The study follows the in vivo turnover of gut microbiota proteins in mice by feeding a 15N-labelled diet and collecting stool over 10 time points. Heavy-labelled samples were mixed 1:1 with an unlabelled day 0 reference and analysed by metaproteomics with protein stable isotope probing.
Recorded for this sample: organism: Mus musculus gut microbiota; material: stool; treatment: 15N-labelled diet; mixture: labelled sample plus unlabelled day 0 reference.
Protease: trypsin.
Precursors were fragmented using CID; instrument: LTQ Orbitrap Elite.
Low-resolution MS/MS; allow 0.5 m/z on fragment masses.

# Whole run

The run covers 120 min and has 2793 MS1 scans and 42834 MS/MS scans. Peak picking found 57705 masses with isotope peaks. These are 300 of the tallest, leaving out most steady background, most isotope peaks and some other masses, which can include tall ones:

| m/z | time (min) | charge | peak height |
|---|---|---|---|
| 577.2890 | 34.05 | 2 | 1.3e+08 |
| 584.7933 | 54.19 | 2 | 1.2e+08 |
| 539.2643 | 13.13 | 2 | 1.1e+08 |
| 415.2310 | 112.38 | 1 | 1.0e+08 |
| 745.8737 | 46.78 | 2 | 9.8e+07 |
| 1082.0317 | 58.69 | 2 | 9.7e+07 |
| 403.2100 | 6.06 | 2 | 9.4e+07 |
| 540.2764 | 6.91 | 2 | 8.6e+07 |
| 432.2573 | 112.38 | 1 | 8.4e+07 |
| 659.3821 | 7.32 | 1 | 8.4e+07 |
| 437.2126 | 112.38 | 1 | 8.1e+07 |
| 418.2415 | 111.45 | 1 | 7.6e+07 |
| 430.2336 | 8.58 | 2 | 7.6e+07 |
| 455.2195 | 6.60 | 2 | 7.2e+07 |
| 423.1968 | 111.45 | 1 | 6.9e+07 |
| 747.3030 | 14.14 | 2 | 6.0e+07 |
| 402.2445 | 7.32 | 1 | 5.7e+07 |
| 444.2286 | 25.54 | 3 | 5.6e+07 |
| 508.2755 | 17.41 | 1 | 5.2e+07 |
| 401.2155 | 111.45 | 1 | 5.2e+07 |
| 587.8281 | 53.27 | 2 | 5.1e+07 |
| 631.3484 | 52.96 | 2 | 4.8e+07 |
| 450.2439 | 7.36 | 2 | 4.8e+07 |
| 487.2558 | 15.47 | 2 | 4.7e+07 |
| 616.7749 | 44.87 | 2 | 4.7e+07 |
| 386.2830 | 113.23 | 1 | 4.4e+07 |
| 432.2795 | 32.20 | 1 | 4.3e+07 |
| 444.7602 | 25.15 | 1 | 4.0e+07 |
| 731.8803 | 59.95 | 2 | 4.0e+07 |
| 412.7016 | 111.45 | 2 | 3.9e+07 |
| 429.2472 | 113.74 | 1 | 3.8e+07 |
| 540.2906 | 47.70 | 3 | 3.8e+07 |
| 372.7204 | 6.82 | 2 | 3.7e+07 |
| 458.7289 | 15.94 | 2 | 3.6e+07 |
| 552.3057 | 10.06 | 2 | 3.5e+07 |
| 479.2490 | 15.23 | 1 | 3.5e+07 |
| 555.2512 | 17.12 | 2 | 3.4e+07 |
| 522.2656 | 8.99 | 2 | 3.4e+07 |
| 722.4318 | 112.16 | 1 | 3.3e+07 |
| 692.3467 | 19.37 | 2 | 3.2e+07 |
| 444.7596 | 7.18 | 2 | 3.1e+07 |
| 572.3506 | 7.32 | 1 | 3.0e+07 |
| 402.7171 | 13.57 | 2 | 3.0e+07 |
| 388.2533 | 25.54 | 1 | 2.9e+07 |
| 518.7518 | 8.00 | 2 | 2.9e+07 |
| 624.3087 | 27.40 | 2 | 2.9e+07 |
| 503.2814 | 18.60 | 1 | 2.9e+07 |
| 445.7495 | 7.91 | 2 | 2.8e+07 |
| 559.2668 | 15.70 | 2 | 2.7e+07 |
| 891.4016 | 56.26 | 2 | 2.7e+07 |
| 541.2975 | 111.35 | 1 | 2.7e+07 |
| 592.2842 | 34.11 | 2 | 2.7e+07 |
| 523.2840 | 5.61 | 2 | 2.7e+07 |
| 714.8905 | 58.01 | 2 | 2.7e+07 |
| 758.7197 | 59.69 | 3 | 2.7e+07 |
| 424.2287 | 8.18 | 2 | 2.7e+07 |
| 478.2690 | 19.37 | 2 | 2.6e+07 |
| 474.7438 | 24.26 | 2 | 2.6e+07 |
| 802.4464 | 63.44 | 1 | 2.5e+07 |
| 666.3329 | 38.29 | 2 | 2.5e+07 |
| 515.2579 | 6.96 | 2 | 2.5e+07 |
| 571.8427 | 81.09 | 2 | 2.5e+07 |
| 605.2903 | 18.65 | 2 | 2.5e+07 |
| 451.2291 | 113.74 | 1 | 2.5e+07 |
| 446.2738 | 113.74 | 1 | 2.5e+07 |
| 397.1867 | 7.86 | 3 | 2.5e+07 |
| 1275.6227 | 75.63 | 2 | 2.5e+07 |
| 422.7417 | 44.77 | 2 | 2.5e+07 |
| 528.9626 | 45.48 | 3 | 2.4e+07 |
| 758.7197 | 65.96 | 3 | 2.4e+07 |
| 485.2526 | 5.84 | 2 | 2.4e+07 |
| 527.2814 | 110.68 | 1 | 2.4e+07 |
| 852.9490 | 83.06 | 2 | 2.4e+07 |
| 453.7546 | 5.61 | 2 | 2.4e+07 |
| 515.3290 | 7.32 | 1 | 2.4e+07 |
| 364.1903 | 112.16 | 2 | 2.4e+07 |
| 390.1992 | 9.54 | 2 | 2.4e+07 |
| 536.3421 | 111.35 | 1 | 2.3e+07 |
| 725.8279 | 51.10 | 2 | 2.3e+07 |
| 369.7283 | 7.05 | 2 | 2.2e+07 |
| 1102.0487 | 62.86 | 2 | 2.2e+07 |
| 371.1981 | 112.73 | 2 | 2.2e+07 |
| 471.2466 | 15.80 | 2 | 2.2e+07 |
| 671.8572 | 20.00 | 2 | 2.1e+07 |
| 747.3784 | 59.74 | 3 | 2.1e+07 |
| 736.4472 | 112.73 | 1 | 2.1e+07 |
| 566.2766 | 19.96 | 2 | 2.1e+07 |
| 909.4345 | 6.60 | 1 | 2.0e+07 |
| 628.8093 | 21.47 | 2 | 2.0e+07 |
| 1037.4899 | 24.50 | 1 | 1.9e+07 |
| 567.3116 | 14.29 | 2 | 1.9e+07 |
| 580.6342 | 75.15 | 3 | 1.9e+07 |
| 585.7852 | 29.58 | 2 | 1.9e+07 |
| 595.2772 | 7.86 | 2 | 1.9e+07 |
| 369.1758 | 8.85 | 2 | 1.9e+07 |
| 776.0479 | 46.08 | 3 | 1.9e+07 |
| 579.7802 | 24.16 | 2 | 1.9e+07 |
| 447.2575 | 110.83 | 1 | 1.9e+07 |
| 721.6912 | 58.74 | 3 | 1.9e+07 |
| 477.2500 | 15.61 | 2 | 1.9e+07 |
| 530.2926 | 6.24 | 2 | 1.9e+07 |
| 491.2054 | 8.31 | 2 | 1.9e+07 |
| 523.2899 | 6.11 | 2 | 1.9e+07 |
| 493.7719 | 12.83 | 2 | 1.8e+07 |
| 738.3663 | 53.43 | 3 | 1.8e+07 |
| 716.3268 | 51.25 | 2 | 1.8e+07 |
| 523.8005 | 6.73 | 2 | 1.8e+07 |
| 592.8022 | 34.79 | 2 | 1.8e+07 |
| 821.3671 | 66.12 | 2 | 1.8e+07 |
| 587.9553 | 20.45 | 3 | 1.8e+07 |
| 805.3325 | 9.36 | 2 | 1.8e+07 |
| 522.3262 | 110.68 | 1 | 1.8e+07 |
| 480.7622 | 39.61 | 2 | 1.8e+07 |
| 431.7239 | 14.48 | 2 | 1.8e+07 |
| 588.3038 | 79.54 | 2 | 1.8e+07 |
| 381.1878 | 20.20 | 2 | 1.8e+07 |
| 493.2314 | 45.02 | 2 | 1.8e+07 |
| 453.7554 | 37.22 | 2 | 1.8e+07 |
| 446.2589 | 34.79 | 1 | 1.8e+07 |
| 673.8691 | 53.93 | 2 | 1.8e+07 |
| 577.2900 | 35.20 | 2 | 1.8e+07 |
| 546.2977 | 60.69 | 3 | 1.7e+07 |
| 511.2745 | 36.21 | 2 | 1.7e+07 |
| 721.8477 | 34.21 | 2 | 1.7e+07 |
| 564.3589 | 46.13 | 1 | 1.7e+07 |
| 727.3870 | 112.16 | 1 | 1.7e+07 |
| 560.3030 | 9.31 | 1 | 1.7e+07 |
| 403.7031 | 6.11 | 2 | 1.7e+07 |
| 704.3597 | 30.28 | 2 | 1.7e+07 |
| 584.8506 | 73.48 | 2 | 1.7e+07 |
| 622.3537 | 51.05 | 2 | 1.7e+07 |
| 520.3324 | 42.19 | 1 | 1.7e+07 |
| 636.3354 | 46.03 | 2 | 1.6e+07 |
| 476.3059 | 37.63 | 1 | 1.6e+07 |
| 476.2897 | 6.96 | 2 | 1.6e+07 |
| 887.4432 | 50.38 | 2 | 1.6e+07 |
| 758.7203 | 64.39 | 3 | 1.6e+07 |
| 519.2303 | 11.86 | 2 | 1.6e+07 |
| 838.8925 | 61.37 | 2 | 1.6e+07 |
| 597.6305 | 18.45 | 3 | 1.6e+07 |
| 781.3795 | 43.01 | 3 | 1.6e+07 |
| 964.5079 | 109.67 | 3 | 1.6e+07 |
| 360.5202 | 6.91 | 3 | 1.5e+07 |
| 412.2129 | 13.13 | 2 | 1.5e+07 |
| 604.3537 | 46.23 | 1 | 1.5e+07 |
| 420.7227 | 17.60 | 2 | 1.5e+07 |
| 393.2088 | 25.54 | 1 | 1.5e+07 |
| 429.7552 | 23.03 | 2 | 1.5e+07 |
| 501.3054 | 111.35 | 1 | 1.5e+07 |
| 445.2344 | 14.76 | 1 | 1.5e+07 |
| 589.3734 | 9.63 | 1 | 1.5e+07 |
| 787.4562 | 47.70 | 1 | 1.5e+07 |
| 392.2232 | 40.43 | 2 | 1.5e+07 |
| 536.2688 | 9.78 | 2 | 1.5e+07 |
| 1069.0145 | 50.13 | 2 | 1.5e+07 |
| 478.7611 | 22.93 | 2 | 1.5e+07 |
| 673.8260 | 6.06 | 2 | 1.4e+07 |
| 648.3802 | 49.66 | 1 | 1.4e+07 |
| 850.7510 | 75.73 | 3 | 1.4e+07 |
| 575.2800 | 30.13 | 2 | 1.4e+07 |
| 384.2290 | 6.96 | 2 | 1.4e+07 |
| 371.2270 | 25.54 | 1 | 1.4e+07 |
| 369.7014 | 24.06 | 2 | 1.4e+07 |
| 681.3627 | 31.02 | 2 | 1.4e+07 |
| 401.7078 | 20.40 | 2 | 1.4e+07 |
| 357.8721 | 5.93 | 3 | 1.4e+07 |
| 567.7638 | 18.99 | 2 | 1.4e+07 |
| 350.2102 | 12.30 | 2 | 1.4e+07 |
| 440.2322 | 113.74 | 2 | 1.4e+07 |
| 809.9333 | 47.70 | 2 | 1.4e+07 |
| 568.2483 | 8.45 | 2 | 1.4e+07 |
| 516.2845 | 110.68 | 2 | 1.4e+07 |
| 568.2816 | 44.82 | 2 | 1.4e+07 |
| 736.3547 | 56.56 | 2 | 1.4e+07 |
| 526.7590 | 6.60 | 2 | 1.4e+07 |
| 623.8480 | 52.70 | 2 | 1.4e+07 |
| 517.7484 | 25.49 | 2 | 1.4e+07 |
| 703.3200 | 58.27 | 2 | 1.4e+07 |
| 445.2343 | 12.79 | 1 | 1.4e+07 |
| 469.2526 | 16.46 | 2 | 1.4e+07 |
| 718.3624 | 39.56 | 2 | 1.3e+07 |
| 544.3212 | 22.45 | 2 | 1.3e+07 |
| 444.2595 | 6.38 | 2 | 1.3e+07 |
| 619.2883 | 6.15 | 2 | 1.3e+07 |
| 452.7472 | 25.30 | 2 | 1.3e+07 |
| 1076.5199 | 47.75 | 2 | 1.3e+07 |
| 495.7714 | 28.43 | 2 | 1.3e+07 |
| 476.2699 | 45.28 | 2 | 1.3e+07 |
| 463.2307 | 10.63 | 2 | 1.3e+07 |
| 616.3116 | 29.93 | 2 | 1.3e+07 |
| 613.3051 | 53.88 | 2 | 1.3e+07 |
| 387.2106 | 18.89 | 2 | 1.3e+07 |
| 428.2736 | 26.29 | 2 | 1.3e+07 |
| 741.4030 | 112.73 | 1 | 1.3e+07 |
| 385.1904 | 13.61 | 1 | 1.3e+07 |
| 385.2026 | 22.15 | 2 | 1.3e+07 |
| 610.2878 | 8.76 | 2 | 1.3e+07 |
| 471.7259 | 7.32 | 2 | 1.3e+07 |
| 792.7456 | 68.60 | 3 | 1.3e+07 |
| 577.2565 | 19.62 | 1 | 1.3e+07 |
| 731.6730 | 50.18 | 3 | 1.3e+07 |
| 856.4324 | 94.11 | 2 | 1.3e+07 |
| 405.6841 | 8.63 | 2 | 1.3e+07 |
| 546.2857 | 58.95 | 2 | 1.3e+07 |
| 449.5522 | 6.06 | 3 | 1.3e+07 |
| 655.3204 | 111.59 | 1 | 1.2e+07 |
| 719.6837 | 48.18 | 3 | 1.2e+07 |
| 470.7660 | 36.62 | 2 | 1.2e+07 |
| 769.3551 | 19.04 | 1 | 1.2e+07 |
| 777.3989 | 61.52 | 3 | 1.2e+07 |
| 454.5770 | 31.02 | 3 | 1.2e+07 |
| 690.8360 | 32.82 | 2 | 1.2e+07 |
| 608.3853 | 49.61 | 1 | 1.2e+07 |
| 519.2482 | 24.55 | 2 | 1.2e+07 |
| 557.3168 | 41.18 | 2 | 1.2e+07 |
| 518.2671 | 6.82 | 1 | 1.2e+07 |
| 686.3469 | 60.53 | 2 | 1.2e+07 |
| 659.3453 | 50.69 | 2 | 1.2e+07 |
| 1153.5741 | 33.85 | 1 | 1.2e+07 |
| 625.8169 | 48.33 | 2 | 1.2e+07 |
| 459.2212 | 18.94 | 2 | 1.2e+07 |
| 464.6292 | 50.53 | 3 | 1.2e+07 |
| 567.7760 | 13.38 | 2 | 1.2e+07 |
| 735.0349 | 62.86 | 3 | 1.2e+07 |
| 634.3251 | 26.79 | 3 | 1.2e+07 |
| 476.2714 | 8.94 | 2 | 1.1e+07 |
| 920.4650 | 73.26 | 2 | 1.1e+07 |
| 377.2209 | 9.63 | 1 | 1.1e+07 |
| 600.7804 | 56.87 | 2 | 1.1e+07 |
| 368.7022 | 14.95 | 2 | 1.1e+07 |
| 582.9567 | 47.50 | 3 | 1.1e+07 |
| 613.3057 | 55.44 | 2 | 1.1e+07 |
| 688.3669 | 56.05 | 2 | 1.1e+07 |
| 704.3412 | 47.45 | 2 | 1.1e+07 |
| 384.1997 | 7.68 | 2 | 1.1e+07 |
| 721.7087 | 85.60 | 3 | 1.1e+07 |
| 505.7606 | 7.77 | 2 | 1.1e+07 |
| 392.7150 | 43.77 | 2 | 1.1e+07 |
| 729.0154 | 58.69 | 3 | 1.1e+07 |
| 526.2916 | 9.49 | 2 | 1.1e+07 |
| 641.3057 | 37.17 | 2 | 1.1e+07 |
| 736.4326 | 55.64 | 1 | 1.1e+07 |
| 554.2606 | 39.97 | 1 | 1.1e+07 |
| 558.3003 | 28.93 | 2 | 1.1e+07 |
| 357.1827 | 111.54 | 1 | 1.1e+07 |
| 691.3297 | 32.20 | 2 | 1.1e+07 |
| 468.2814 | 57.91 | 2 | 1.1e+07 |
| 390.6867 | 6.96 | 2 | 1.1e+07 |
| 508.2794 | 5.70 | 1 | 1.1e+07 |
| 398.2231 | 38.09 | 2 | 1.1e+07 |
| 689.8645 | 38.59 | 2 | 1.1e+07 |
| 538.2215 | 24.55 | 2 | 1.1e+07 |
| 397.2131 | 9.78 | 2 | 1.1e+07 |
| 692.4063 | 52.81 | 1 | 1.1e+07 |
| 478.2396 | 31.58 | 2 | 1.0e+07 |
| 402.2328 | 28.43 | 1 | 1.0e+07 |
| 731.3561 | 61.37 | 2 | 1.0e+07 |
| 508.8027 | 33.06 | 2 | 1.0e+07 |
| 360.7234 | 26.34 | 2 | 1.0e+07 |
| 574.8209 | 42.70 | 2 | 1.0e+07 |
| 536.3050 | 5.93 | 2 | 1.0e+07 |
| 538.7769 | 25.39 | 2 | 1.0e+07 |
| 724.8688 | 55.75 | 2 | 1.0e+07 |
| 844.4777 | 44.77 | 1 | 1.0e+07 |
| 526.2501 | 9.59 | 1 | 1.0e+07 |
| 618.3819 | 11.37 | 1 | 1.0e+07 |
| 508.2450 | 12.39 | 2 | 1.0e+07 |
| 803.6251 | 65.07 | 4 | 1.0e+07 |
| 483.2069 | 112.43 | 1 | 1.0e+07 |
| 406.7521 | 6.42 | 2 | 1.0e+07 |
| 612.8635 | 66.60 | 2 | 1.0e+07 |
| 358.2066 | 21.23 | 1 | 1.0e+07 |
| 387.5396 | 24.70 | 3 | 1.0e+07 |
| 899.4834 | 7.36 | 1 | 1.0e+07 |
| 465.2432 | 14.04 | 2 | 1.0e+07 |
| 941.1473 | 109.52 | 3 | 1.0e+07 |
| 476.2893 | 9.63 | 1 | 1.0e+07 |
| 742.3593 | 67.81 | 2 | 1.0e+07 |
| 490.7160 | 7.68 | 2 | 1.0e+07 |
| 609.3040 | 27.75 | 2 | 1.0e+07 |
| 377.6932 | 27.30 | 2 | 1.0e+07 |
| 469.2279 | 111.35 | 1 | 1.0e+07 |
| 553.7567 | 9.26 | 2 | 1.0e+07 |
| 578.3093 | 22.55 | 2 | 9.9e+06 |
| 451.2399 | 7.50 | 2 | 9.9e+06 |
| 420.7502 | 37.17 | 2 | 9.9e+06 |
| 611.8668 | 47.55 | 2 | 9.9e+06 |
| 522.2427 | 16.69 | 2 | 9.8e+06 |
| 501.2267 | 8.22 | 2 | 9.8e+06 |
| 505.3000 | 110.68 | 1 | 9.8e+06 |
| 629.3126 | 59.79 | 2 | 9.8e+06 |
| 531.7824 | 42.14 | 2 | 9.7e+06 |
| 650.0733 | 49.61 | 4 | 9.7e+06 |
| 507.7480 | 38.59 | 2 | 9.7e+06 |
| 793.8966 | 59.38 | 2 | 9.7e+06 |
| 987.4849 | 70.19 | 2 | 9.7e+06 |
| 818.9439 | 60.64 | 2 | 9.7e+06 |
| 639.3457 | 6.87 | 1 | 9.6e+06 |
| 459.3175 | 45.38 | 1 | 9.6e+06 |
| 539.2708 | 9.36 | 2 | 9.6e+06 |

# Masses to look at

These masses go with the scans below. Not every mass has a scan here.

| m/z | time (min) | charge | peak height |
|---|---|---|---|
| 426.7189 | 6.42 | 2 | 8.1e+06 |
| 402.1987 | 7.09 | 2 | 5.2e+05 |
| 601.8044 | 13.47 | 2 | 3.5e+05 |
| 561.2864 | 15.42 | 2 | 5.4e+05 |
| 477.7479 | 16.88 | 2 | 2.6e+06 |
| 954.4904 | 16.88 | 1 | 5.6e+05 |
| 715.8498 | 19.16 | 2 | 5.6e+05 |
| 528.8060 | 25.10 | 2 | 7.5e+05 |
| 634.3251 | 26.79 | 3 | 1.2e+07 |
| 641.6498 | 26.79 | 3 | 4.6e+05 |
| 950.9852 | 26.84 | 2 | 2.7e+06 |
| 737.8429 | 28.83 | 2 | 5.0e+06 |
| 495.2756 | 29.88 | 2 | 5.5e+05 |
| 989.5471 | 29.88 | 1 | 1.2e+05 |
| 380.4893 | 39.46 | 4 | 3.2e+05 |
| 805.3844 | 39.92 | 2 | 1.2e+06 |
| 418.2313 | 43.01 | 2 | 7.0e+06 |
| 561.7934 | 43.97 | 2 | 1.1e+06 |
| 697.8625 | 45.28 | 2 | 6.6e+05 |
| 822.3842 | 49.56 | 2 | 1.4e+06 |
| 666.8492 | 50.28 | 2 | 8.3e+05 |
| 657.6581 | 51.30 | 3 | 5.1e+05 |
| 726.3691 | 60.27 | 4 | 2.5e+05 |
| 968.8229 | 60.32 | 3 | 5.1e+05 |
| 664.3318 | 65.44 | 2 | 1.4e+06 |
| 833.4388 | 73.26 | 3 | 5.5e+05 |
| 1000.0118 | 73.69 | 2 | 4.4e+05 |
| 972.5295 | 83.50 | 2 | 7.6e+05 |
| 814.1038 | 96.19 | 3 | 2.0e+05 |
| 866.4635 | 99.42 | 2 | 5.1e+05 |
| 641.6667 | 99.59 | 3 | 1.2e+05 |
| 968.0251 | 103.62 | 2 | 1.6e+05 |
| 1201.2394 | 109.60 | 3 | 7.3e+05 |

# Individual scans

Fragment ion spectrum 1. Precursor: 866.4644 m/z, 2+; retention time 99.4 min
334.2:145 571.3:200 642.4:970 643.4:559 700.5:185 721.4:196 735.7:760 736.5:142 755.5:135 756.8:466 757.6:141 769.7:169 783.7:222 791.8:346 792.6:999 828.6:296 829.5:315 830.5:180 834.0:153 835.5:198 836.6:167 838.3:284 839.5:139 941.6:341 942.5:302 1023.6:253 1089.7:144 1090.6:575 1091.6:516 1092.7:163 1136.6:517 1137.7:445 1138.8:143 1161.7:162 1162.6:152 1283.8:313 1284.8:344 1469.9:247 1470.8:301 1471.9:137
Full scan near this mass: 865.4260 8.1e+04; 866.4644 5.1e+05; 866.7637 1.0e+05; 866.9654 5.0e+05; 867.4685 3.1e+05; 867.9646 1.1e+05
Likeliest peptide: VDKIDAPVNAIFWIM - high, 99%
Peaks accounted for: 642.4 b6 | 735.7 b13(2+) | 1090.6 y9 | 1136.6 b11 | 1137.7 b11 13C | 1283.8 b12 | 1023.6 b10 | 1469.9 b13 | 571.3 b5 | 721.4 b7-H2O | 1161.7 y10

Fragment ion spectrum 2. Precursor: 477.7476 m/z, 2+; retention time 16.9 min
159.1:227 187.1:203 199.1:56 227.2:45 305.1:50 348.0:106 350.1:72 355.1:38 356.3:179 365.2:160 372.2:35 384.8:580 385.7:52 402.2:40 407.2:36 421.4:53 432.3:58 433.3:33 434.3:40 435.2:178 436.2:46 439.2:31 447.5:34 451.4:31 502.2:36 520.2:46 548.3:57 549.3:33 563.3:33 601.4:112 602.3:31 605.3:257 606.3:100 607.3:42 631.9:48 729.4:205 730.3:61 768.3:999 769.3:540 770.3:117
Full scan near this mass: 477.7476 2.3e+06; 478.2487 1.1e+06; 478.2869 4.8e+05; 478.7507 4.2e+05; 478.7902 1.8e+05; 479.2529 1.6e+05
Likeliest peptide: SVYGLSGSGK - high, 99%
Peaks accounted for: 768.3 y8 | 384.8 y8(2+) | 769.3 y8 13C | 605.3 y7 | 159.1 a2 | 187.1 b2 | 435.2 y5 | 348.0 y4 | 606.3 y7 13C | 350.1 b3 | 548.3 y6 | 520.2 b5 | 436.2 y5 13C | 607.3 b6 | 434.3 y9(2+) | 407.2 b4 | 502.2 b5-H2O

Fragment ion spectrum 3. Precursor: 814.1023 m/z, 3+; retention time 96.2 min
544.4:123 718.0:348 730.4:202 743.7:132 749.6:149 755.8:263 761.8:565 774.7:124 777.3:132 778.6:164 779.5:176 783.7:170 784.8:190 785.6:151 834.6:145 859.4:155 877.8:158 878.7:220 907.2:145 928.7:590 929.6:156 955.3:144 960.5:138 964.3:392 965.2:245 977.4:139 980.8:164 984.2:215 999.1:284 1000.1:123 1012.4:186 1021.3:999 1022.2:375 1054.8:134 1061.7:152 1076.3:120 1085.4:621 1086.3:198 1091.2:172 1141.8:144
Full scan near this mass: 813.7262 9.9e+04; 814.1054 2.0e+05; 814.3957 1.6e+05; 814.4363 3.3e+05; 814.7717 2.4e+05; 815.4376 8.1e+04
Likeliest peptide: none found

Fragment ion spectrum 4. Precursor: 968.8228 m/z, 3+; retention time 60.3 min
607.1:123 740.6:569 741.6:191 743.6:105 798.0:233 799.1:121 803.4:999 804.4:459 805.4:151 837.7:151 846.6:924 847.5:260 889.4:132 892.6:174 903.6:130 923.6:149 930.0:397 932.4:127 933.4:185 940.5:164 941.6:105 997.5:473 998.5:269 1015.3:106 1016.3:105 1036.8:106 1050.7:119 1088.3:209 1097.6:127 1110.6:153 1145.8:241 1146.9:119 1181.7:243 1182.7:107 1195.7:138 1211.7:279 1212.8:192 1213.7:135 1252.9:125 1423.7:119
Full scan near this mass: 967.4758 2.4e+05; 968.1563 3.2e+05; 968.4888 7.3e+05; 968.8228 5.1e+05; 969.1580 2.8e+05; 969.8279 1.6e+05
Likeliest peptide: DLGIDVDKQLNPN(deam)GGAIALGHPVGASGC(cam)R selected as M+2 - fairly high, 90%
Peaks accounted for: 803.4 y8 | 846.6 y18(2+) | 740.6 y16(2+) | 997.5 y10 | 804.4 y8 13C | 930.0 y28(3+) | 1211.7 b11 | 998.5 y10 13C | 1181.7 y12 | 1145.8 y23(2+) | 798.0 y17(2+) | 1088.3 y22(2+) | 940.5 y9 | 1110.6 y11 | 903.6 y19(2+) | 1097.6 b10 | 1252.9 y25(2+) | 607.1 y6 | 1423.7 b13 | 1050.7 b21(2+) | 1182.7 y12 13C | 941.6 y9 13C

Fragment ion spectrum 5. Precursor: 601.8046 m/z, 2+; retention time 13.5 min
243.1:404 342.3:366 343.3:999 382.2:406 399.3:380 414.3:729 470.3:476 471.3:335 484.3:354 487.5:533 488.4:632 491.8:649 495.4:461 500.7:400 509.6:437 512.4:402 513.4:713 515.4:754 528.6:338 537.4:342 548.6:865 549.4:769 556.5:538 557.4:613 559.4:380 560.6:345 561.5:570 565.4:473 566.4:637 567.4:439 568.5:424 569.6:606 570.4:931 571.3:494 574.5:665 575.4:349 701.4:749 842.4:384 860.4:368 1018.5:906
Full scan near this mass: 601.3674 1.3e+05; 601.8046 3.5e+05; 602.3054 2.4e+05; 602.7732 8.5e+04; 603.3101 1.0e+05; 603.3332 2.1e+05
Likeliest peptide: AISTEDATAPAR - high, 99%
Peaks accounted for: 343.3 y3 | 1018.5 y10 | 515.4 y5 | 701.4 y7 | 414.3 y4 | 566.4 y11(2+) | 842.4 b9-H2O | 860.4 b9 | 484.3 b5-H2O

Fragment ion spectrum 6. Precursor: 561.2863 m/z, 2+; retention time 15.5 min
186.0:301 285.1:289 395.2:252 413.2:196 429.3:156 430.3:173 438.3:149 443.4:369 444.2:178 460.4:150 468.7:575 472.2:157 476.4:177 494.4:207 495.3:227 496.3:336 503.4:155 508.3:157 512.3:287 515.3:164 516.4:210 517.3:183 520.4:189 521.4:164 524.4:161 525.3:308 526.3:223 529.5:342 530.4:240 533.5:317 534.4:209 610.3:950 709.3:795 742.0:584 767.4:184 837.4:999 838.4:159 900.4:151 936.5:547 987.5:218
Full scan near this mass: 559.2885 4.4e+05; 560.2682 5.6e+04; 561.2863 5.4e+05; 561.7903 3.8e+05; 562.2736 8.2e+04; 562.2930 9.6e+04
Likeliest peptide: GQVQVNTGYR - high, 99%
Peaks accounted for: 837.4 y7 | 610.3 y5 | 709.3 y6 | 468.7 y8(2+) | 936.5 y8 | 496.3 y4 | 186.0 b2 | 285.1 b3 | 512.3 b5 | 395.2 y3 or b4-H2O | 495.3 b5-NH3 | 494.4 b5-H2O | 413.2 b4 | 767.4 b8-NH3 | 838.4 y7 13C

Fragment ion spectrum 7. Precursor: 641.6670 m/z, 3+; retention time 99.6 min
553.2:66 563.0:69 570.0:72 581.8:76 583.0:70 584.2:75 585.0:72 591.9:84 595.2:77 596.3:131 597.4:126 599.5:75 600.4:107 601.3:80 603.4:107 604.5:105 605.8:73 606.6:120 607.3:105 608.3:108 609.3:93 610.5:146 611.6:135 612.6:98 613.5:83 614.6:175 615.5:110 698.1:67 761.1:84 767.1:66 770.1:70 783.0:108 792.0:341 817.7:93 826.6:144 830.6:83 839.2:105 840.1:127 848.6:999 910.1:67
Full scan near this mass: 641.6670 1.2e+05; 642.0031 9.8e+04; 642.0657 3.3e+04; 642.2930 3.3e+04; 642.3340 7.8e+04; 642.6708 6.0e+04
Likeliest peptide: no reliable match

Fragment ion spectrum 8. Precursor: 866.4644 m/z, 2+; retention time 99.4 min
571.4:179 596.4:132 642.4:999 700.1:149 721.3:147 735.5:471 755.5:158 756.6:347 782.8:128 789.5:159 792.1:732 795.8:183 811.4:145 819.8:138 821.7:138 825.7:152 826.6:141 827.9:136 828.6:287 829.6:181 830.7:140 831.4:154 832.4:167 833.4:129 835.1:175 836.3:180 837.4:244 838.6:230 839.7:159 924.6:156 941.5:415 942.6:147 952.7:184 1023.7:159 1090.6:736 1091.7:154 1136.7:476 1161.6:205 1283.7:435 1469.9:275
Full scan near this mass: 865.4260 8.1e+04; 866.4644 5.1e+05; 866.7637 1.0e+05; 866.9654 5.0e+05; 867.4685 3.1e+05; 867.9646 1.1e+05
The same precursor as scan 1 and at about the same time. Shared peaks include scan 1's b6, b10, b11, b12, b13, b13(2+), y9 and y10.
Likeliest peptide: VDKIDAPVNAIFWIM - high, 99%
Peaks accounted for: 642.4 b6 | 1090.6 y9 | 792.1 b14(2+) | 1136.7 b11 | 735.5 b13(2+) | 1283.7 b12 | 1469.9 b13 | 838.6 b8 | 1161.6 y10 | 952.7 b9 | 571.4 b5 | 839.7 b8 13C | 1023.7 b10 | 924.6 a9 | 1091.7 y9 13C | 596.4 y4

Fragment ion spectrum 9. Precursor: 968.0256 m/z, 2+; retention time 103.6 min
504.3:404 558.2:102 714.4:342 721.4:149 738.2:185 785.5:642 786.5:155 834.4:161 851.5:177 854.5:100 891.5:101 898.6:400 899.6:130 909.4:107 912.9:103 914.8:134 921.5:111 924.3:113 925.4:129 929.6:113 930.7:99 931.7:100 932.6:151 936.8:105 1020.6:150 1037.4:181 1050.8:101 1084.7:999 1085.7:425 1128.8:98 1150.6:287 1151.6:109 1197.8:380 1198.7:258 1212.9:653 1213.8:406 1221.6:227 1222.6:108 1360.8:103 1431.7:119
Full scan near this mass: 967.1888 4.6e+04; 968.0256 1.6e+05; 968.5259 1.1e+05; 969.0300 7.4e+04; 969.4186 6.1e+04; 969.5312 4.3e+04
Likeliest peptide: PSEFNYIWIAPIPFLK - fairly high, 90%
Peaks accounted for: 1084.7 y9 | 785.5 y7 | 1085.7 y9 13C | 504.3 y4 | 898.6 y8 | 1197.8 y10 | 714.4 y6 | 1150.6 b9 | 1198.7 y10 13C | 1221.6 b10 | 738.2 b6 | 1037.4 b8 | 851.5 b7 | 834.4 b7-NH3 | 786.5 y7 13C | 721.4 b6-NH3 | 899.6 y8 13C | 1431.7 b12 | 1151.6 b9 13C | 1222.6 b10 13C | 1360.8 y11 | 558.2 b5-NH3

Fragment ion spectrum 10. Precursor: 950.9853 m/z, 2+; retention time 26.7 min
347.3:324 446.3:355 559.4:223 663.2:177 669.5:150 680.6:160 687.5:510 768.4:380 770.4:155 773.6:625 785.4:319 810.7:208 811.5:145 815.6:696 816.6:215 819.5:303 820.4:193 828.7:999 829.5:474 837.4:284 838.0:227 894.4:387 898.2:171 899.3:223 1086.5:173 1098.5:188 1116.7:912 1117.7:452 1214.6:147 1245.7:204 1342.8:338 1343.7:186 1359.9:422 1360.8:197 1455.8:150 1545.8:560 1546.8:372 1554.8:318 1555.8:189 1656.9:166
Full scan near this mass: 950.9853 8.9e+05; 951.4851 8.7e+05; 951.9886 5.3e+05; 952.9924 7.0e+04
Likeliest peptide: NLQGENEGEDKGAIVTVK - high, 99%
Peaks accounted for: 828.7 b16(2+) or y16-H2O(2+) | 1116.7 y11 | 815.6 y8 | 773.6 y15(2+) | 1545.8 y15 | 687.5 y7 | 1117.7 y11 13C | 1359.9 y13 | 894.4 y17(2+) | 768.4 b7-NH3 | 1546.8 y15 13C | 446.3 y4 | 347.3 y3 | 785.4 b7 | 1554.8 b15 | 837.4 y16(2+) | 559.4 y5 | 816.6 y8 13C | 1245.7 y12 | 1360.8 y13 13C | 1555.8 b15 13C | 1086.5 b10 | 1656.9 y16-NH3 | 680.6 y13(2+) | 669.5 y7-H2O | 1455.8 b14 | 1214.6 b11

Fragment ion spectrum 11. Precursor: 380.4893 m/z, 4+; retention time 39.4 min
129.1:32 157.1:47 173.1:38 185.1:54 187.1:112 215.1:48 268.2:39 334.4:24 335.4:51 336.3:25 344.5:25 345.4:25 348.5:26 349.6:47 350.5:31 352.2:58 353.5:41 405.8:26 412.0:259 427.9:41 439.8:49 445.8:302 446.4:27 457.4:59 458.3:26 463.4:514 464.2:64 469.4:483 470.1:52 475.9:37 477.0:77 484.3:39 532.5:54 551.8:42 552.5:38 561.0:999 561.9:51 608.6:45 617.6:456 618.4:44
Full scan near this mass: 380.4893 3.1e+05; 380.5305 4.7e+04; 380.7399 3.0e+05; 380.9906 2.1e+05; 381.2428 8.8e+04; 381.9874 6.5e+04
Likeliest peptide: IATIGLKPINTHIK - high, 99%
Peaks accounted for: 561.0 y10(2+) | 469.4 y13(3+) | 617.6 y11(2+) | 412.0 y7(2+) or y11(3+) | 185.1 b2 | 532.5 y9(2+) | 157.1 a2 | 475.9 y8(2+)

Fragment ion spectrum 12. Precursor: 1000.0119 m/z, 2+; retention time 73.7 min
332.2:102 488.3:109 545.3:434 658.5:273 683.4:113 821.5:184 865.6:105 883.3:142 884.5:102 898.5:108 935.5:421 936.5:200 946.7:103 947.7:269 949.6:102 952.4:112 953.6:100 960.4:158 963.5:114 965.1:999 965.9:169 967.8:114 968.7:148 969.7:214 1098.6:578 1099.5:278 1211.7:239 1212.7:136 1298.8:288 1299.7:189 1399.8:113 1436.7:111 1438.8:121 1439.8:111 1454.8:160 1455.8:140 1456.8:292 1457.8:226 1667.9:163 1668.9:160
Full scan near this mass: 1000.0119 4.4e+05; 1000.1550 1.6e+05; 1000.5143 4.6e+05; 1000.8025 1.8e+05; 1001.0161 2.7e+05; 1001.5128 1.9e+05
Likeliest peptide: AAAESLGTSLYNYIGGVNAK - high, 99%
Peaks accounted for: 1098.6 y10 | 545.3 y6 | 935.5 y9 | 1456.8 y14 | 1298.8 y12 | 1099.5 y10 13C | 658.5 y7 | 1211.7 y11 | 1457.8 y14 13C | 936.5 y9 13C | 1299.7 y12 13C | 821.5 y8 | 1667.9 b17 | 1454.8 b14 | 1668.9 b17 13C | 1455.8 b14 13C | 1212.7 y11 13C | 1438.8 y14-H2O | 1399.8 y13 | 683.4 b8-H2O | 1436.7 b14-H2O | 488.3 y5 | 332.2 y3

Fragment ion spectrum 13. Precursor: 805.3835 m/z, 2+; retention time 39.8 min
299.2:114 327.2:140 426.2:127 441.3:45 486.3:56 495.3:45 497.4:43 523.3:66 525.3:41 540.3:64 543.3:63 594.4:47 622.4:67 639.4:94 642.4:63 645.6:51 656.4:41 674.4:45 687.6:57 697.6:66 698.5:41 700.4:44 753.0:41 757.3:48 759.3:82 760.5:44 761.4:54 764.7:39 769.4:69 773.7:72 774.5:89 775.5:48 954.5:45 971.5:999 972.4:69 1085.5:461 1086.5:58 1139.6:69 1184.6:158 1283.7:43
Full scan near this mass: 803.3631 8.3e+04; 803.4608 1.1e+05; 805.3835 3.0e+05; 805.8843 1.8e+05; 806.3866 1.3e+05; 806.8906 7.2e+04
Likeliest peptide: YYVVNPDNNENLR - high, 99%
Peaks accounted for: 971.5 y8 | 1085.5 y9 | 1184.6 y10 | 327.2 b2 | 426.2 b3 | 299.2 a2 | 639.4 b5 | 759.3 y6 | 972.4 y8 13C | 622.4 b5-NH3 | 642.4 y11(2+) | 543.3 y9(2+) | 1086.5 y9 13C | 486.3 y8(2+) | 954.5 y8-NH3 | 760.5 y6 13C | 1283.7 y11 | 497.4 a4 | 525.3 b4

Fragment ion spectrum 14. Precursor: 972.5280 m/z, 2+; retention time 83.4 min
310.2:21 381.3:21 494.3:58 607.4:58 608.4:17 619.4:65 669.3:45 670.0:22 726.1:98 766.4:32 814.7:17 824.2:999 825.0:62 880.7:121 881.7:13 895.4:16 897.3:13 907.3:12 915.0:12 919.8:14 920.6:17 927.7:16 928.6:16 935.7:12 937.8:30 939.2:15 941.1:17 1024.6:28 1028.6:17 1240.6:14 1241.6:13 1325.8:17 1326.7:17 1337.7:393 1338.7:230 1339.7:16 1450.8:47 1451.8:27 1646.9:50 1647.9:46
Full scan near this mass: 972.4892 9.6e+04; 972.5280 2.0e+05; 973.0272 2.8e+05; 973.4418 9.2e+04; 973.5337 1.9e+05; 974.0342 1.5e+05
Likeliest peptide: ALIPVLPSEEEFPYAIR - low, 50%; else ALLPVLPSEEEFPYAIR - low, 50%
These differ only by I and L, which have the same mass.
Peaks accounted for, assuming the first: 824.2 y14(2+) | 1337.7 y11 | 1338.7 y11 13C | 880.7 y15(2+) | 726.1 y12(2+) | 619.4 y5 | 607.4 b6 | 494.3 b5 | 1646.9 y14 | 1450.8 y12 | 1647.9 y14 13C | 669.3 y11(2+) | 766.4 y6 | 1024.6 y8 | 1451.8 y12 13C | 608.4 b6 13C | 1326.7 b12 13C | 1325.8 b12 | 920.6 b9

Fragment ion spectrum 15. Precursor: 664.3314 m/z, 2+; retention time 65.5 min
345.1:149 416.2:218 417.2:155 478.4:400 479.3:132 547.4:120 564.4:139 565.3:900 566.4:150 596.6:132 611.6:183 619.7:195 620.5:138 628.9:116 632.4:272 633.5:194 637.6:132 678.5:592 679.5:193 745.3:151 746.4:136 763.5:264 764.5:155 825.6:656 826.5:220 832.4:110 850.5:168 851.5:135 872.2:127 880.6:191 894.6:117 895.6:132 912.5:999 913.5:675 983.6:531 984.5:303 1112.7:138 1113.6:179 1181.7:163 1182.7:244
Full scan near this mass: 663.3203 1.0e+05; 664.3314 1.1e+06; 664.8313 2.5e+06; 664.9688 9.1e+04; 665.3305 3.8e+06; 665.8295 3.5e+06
Likeliest peptide: SGAEASFLSSMIK - high, 99%
Peaks accounted for: 912.5 y8 | 565.3 y5 | 913.5 y8 13C | 825.6 y7 | 678.5 y6 | 983.6 y9 | 478.4 y4 | 984.5 y9 13C | 632.4 b7-H2O | 763.5 b8 | 826.5 y7 13C | 416.2 b5 | 679.5 y6 13C | 850.5 b9 | 1181.7 b12 | 764.5 b8 13C | 566.4 y5 13C | 345.1 b4 | 1112.7 y10 | 479.3 y4 13C | 895.6 y8-NH3 | 547.4 y5-H2O | 894.6 y8-H2O

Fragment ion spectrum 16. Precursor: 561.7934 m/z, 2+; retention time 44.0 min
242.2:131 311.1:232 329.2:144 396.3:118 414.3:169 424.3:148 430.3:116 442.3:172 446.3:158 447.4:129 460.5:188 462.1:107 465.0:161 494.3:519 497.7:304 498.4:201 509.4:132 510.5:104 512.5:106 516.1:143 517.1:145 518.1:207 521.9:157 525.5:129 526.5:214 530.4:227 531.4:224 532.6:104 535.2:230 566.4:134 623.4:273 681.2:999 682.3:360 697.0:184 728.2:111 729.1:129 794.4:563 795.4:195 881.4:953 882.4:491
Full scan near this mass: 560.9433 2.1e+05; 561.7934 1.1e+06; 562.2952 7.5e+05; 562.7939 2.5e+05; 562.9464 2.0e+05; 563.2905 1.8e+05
Likeliest peptide: AGISLDSNFAK - high, 99%
Peaks accounted for: 681.2 y6 | 881.4 y8 | 794.4 y7 | 882.4 y8 13C | 682.3 y6 13C | 497.7 y9(2+) | 311.1 b4-H2O | 526.5 y10(2+) | 795.4 y7 13C | 442.3 b5 | 424.3 b5-H2O | 329.2 b4 | 566.4 y5 | 242.2 b3

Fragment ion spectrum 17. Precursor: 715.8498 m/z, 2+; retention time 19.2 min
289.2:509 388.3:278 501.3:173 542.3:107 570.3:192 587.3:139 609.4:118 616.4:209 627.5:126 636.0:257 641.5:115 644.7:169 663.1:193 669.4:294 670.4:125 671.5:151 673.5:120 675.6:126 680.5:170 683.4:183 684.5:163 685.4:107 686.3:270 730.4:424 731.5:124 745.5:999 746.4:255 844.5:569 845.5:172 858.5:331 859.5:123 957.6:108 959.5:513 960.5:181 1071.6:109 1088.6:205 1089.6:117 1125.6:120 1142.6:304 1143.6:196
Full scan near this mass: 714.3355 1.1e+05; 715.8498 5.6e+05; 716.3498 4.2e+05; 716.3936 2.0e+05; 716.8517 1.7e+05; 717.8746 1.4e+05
Likeliest peptide: AAAEETQNDLVGGR - high, 99%
Peaks accounted for: 959.5 y9 | 289.2 y3 | 730.4 y7 | 858.5 y8 | 1142.6 b11 | 388.3 y4 | 616.4 y6 | 1088.6 y10 | 1143.6 b11 13C | 683.4 b7-H2O | 960.5 y9 13C | 501.3 y5 | 680.5 y13(2+) | 671.5 y13-H2O(2+) | 731.5 y7 13C | 859.5 y8 13C | 1125.6 b11-NH3 | 609.4 y11(2+) | 1089.6 y10 13C

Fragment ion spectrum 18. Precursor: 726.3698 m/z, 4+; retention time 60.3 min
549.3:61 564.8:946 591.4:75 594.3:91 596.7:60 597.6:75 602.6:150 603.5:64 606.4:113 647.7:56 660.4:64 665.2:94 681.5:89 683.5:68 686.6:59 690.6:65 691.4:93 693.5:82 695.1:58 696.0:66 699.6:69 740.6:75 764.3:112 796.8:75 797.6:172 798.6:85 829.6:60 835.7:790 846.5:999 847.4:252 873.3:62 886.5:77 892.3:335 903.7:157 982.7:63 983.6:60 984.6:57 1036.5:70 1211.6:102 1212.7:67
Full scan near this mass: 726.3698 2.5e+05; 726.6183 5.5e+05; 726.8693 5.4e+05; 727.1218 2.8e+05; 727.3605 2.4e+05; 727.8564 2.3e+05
Likeliest peptide: DLGIDVDKQLNPN(deam)GGAIALGHPVGASGC(cam)R - fairly high, 85%
Peaks accounted for: 846.5 y18(2+) | 564.8 y18(3+) | 835.7 y25(3+) | 892.3 y27(3+) | 903.7 y19(2+) | 602.6 y19(3+) | 606.4 b11(2+) | 764.3 y23(3+) | 1211.6 b11 | 591.4 y12(2+) | 683.5 y14(2+) | 549.3 b10(2+)

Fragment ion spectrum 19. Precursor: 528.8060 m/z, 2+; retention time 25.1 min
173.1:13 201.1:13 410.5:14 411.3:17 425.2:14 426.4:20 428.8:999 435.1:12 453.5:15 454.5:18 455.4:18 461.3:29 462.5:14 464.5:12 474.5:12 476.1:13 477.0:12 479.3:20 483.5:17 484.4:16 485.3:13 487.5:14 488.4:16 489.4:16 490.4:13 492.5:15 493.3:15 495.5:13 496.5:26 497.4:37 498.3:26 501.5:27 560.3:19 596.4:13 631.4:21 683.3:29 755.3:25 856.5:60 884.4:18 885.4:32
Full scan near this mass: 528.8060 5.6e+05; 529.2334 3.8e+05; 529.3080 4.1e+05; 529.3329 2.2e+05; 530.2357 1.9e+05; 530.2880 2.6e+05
Likeliest peptide: SLPGAAVSQVK - high, 99%
Peaks accounted for: 428.8 y9(2+) | 856.5 y9 | 497.4 b6 | 683.3 b8 | 461.3 y4 | 631.4 y6 | 479.3 b6-H2O

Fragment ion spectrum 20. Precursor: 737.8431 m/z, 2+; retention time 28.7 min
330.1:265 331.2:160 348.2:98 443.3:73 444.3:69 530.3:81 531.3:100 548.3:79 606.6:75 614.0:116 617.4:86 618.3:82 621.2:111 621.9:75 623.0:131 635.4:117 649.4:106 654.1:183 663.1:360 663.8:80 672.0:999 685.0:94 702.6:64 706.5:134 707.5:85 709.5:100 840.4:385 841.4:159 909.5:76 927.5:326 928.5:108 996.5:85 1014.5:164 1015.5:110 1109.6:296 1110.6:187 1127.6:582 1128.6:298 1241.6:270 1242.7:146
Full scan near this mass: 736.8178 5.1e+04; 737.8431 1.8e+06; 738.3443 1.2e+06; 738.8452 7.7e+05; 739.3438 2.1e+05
Likeliest peptide: MVVQHNLSAM(ox)NTN - medium, 70%; else M(ox)VVQHNLSAMNTN - very low, 25%
The fragments leave the site open.
Peaks accounted for, assuming the first: 672.0 b12(2+) | 1127.6 b10 | 1128.6 b10 13C | 1109.6 b10-H2O | 1241.6 b11 | 330.1 b3 | 1242.7 b11 13C | 623.0 y11(2+) | 635.4 y6-H2O | 614.0 y11-H2O(2+) | 709.5 b6 | 348.2 y3 | 548.3 y5-H2O | 909.5 b8

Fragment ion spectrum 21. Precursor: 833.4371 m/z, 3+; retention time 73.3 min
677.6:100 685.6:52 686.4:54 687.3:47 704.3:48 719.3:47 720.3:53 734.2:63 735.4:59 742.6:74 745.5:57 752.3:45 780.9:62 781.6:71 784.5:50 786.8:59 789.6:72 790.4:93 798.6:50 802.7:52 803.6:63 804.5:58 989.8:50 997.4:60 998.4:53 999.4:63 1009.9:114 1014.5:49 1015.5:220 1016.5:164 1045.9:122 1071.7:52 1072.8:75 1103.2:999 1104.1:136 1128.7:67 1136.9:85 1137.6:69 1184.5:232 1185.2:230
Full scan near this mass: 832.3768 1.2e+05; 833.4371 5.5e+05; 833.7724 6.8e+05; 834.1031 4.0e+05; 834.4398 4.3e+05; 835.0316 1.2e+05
Likeliest peptide: ILEFNSKPNTLLLPNHADADYL - fairly high, 90%
Peaks accounted for: 1184.5 b21(2+) or y21-H2O(2+) | 1015.5 y9 | 1016.5 y9 13C | 1009.9 b18(2+) | 1136.9 y20(2+) | 742.6 b13(2+) | 1128.7 y10

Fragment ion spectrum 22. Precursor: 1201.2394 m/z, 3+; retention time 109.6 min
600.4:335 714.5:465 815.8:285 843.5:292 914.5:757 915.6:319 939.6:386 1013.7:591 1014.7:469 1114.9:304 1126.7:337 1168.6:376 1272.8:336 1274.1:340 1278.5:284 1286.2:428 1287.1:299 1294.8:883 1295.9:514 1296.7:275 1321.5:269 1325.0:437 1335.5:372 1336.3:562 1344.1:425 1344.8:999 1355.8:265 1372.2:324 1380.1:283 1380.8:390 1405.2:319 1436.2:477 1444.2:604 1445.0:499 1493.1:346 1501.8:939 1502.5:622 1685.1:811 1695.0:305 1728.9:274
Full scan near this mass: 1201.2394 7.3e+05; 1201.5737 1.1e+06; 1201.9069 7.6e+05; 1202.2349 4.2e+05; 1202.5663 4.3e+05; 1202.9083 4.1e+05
Likeliest peptide: GTNFNFGAYHTLEEIYQEMDNLVAENPGLVSK selected as M+1 - medium, 80%
Peaks accounted for: 1294.8 b22(2+) | 914.5 y9 | 1444.2 b25(2+) | 1013.7 y10 | 1014.7 y10 13C | 714.5 y7 | 1344.1 b23(2+) | 1126.7 y11 | 600.4 y6 | 915.6 y9 13C | 843.5 y8 | 1380.1 b24(2+) | 1355.8 y13

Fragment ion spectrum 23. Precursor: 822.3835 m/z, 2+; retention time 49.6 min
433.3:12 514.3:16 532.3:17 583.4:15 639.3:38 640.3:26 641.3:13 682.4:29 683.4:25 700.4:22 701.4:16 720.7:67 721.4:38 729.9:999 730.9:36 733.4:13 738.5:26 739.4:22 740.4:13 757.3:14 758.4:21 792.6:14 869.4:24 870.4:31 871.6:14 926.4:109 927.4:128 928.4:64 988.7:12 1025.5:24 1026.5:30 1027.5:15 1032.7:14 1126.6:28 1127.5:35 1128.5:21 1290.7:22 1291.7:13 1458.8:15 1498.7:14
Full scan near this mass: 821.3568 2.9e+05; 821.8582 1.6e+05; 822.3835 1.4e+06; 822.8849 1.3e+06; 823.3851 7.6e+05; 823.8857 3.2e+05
Likeliest peptide: SVPAYTVGMVC(cam)GSGMK - fairly high, 90%
Peaks accounted for: 926.4 y9 | 721.4 y7-NH3 | 639.3 y6 | 1126.6 y11 | 738.5 y7 | 1025.5 y10 | 869.4 y8 | 700.4 b7-H2O

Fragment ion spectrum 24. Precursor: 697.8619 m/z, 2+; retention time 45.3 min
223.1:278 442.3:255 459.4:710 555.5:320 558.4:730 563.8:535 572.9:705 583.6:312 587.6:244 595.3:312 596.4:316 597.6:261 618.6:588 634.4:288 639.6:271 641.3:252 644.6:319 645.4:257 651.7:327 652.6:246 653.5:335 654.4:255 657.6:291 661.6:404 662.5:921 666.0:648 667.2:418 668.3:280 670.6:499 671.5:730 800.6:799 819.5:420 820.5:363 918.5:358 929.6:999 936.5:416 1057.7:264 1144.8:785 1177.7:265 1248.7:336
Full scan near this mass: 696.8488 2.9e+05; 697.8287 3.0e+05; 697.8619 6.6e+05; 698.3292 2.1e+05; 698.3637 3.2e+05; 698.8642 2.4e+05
Likeliest peptide: SYSQEDLIQIAK - high, 99%
Peaks accounted for: 929.6 y8 | 800.6 y7 | 1144.8 y10 | 459.4 y4 | 572.9 y10(2+) | 936.5 b8 | 918.5 b8-H2O | 1248.7 b11 | 595.3 b5 | 223.1 a2 | 1177.7 b10 | 1057.7 y9 | 645.4 y11-H2O(2+) | 442.3 y4-NH3

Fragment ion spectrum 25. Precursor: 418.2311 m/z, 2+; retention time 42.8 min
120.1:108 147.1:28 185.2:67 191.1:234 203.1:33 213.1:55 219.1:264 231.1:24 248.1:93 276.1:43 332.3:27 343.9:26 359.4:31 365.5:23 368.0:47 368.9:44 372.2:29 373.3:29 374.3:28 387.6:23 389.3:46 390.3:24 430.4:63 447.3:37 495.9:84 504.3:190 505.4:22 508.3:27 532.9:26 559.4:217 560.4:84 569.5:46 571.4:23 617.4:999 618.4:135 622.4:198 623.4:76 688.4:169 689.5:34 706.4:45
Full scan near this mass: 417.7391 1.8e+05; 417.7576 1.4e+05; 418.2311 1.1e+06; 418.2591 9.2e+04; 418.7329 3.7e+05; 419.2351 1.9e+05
Likeliest peptide: no peptide assigned

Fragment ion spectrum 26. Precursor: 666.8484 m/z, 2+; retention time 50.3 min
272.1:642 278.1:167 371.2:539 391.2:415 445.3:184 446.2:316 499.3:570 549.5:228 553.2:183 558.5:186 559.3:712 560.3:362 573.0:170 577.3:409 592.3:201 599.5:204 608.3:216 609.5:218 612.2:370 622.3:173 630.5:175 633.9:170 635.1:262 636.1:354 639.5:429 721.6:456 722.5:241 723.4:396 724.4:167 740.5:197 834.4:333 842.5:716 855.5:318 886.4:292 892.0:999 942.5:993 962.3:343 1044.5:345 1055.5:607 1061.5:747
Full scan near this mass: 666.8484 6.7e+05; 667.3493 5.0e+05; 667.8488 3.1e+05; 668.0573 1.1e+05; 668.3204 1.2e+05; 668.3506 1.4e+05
Likeliest peptide: NYLSDQIQVPR - high, 99%
Peaks accounted for: 942.5 y8 | 1061.5 b9 | 272.1 y2 | 1055.5 y9 | 499.3 y4 | 371.2 y3 | 391.2 b3 | 612.2 y5 | 1044.5 b9-NH3 | 962.3 b8 | 834.4 b7 | 855.5 y7 | 740.5 y6 | 278.1 b2

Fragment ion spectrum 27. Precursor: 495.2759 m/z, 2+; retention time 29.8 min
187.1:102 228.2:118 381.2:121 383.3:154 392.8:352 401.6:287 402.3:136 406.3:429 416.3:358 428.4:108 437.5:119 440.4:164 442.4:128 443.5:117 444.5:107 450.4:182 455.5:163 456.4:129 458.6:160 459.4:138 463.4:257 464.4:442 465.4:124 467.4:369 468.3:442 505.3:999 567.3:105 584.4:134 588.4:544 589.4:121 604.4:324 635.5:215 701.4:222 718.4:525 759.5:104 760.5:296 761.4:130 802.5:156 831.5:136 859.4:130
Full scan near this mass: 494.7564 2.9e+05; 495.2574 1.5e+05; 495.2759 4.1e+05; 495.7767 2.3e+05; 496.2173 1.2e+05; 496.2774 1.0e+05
Likeliest peptide: GTLNVVC(cam)VK - high, 99%
Peaks accounted for: 505.3 y4 | 718.4 y6 | 406.3 y3 | 416.3 y7(2+) | 604.4 y5 | 701.4 y6-NH3 | 831.5 y7 | 584.4 b6 | 228.2 y2-H2O | 567.3 b6-NH3

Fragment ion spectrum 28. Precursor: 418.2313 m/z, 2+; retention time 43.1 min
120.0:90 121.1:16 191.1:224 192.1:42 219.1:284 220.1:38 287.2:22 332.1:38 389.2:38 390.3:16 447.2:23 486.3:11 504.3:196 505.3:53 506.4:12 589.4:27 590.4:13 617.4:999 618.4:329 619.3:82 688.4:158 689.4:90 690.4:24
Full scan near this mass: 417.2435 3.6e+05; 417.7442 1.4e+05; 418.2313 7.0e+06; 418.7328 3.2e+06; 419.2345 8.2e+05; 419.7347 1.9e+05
Likeliest peptide: no confident match

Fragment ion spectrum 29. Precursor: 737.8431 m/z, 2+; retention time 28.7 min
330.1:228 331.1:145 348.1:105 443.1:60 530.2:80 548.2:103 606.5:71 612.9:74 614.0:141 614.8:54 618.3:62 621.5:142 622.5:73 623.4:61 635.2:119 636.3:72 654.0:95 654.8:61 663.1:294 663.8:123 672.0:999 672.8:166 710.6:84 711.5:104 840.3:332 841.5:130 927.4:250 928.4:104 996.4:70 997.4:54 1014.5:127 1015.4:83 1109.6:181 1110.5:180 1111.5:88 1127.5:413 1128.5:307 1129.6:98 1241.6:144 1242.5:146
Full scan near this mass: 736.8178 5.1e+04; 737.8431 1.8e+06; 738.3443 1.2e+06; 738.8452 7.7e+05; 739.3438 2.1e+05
Likeliest peptide: M(ox)VVQHNLSAMNTN - low, 45%
Peaks accounted for: 672.0 b12(2+) | 1127.5 b10 | 1128.5 b10 13C | 330.1 y3-H2O | 1109.6 b10-H2O | 1241.6 b11 | 621.5 b11(2+) | 348.1 y3 | 996.4 b9 | 997.4 b9 13C

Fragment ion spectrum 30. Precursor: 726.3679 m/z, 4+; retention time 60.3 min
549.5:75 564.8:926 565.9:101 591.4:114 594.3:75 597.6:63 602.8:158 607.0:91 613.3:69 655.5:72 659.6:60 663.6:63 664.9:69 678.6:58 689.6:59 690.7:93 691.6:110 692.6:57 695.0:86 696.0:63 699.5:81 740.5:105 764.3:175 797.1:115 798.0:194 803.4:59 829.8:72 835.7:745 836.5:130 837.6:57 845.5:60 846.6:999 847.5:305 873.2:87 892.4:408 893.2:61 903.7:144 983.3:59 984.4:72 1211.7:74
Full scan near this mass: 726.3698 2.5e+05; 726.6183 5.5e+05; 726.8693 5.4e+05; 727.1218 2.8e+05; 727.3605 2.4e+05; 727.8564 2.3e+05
The same precursor as scan 18 and at about the same time. Shared peaks include that scan's y12(2+), y18(2+), y18(3+), y19(2+), y19(3+), y23(3+), y25(3+) and y27(3+).
Likeliest peptide: DLGIDVDKQLNPN(deam)GGAIALGHPVGASGC(cam)R - fairly high, 90%
Peaks accounted for: 846.6 y18(2+) | 564.8 y18(3+) | 835.7 y25(3+) | 892.4 y27(3+) | 798.0 y17(2+) | 764.3 y23(3+) | 602.8 y19(3+) | 903.7 y19(2+) | 591.4 y12(2+) | 740.5 y16(2+) | 873.2 y26(3+) | 549.5 b10(2+) | 1211.7 b11 | 984.4 b9 | 613.3 b6 | 803.4 y8

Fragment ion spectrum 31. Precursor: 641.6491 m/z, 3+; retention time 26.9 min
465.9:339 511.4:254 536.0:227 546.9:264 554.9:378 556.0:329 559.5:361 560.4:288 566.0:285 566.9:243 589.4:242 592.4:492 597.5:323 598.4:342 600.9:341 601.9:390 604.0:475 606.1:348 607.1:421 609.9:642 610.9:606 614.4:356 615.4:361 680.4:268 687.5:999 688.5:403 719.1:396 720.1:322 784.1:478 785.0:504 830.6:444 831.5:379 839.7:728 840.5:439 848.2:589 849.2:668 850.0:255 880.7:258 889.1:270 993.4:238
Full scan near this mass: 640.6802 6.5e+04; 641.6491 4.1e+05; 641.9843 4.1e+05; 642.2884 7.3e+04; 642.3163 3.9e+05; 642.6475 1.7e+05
Likeliest peptide: NLQGENEGEDKGAIVTVK with a sodium ion in place of a proton (+21.982 Da) (unlocalised) - low, 40%
Peaks accounted for: 687.5 y7 | 839.7 b16(2+) | 688.5 y7 13C | 554.9 b10(2+) | 559.5 y5 | 465.9 y9(2+) | 566.0 y16(3+) | 889.1 b17(2+) | 680.4 y13(2+) | 993.4 b9

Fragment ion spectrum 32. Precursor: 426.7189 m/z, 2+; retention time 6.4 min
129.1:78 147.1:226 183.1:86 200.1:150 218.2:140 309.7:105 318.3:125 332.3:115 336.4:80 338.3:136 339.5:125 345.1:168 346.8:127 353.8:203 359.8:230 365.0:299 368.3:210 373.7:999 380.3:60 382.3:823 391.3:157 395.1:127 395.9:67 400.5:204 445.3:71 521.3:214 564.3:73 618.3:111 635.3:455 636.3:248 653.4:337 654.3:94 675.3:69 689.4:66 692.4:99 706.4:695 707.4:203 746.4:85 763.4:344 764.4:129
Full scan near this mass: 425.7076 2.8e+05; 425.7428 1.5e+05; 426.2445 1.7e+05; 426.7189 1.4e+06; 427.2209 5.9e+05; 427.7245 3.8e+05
Likeliest peptide: AQAHINAGA - high, 99%
Peaks accounted for: 382.3 b8(2+) | 706.4 b7 | 635.3 b6 | 763.4 b8 | 653.4 y7 | 147.1 y2 | 521.3 b5 | 707.4 b7 13C | 353.8 b7(2+) | 200.1 b2 | 218.2 y3 | 332.3 y4 | 618.3 b6-NH3 | 654.3 y7 13C | 183.1 b2-NH3 | 746.4 b8-NH3 | 129.1 y2-H2O | 564.3 y6-H2O | 445.3 y5 | 689.4 b7-NH3 | 380.3 a4

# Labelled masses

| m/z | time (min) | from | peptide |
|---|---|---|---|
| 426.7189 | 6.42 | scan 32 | AQAHINAGA |
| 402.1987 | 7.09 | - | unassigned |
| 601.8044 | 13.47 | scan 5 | AISTEDATAPAR |
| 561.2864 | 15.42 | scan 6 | GQVQVNTGYR |
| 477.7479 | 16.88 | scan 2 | SVYGLSGSGK |
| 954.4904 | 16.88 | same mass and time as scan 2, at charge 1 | SVYGLSGSGK |
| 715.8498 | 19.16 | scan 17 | AAAEETQNDLVGGR |
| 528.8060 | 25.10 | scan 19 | SLPGAAVSQVK |
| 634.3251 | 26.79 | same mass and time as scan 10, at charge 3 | NLQGENEGEDKGAIVTVK |
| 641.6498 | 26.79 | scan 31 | NLQGENEGEDKGAIVTVK with a sodium ion in place of a proton (+21.982 Da); the site is not settled (only a guess) |
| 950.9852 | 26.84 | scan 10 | NLQGENEGEDKGAIVTVK |
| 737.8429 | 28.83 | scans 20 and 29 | MVVQHNLSAM(ox)NTN (site uncertain) |
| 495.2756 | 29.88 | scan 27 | GTLNVVC(cam)VK |
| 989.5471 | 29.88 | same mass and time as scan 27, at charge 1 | GTLNVVC(cam)VK |
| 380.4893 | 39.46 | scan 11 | IATIGLKPINTHIK |
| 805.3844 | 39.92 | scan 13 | YYVVNPDNNENLR |
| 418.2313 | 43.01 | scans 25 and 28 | unassigned |
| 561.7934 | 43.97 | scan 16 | AGISLDSNFAK |
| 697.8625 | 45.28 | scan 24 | SYSQEDLIQIAK |
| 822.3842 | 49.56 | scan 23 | SVPAYTVGMVC(cam)GSGMK |
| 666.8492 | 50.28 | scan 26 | NYLSDQIQVPR |
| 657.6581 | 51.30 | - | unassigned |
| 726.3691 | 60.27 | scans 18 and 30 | DLGIDVDKQLNPN(deam)GGAIALGHPVGASGC(cam)R |
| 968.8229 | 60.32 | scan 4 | DLGIDVDKQLNPN(deam)GGAIALGHPVGASGC(cam)R selected as M+2 |
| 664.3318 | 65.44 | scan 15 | SGAEASFLSSMIK |
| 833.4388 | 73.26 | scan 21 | ILEFNSKPNTLLLPNHADADYL |
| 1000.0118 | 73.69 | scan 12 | AAAESLGTSLYNYIGGVNAK |
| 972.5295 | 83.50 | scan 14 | ALIPVLPSEEEFPYAIR (I or L uncertain) |
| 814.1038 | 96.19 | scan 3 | unassigned |
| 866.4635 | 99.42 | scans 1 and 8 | VDKIDAPVNAIFWIM |
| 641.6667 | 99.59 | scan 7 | unassigned |
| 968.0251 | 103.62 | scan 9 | PSEFNYIWIAPIPFLK |
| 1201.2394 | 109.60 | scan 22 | GTNFNFGAYHTLEEIYQEMDNLVAENPGLVSK selected as M+1 (uncertain) |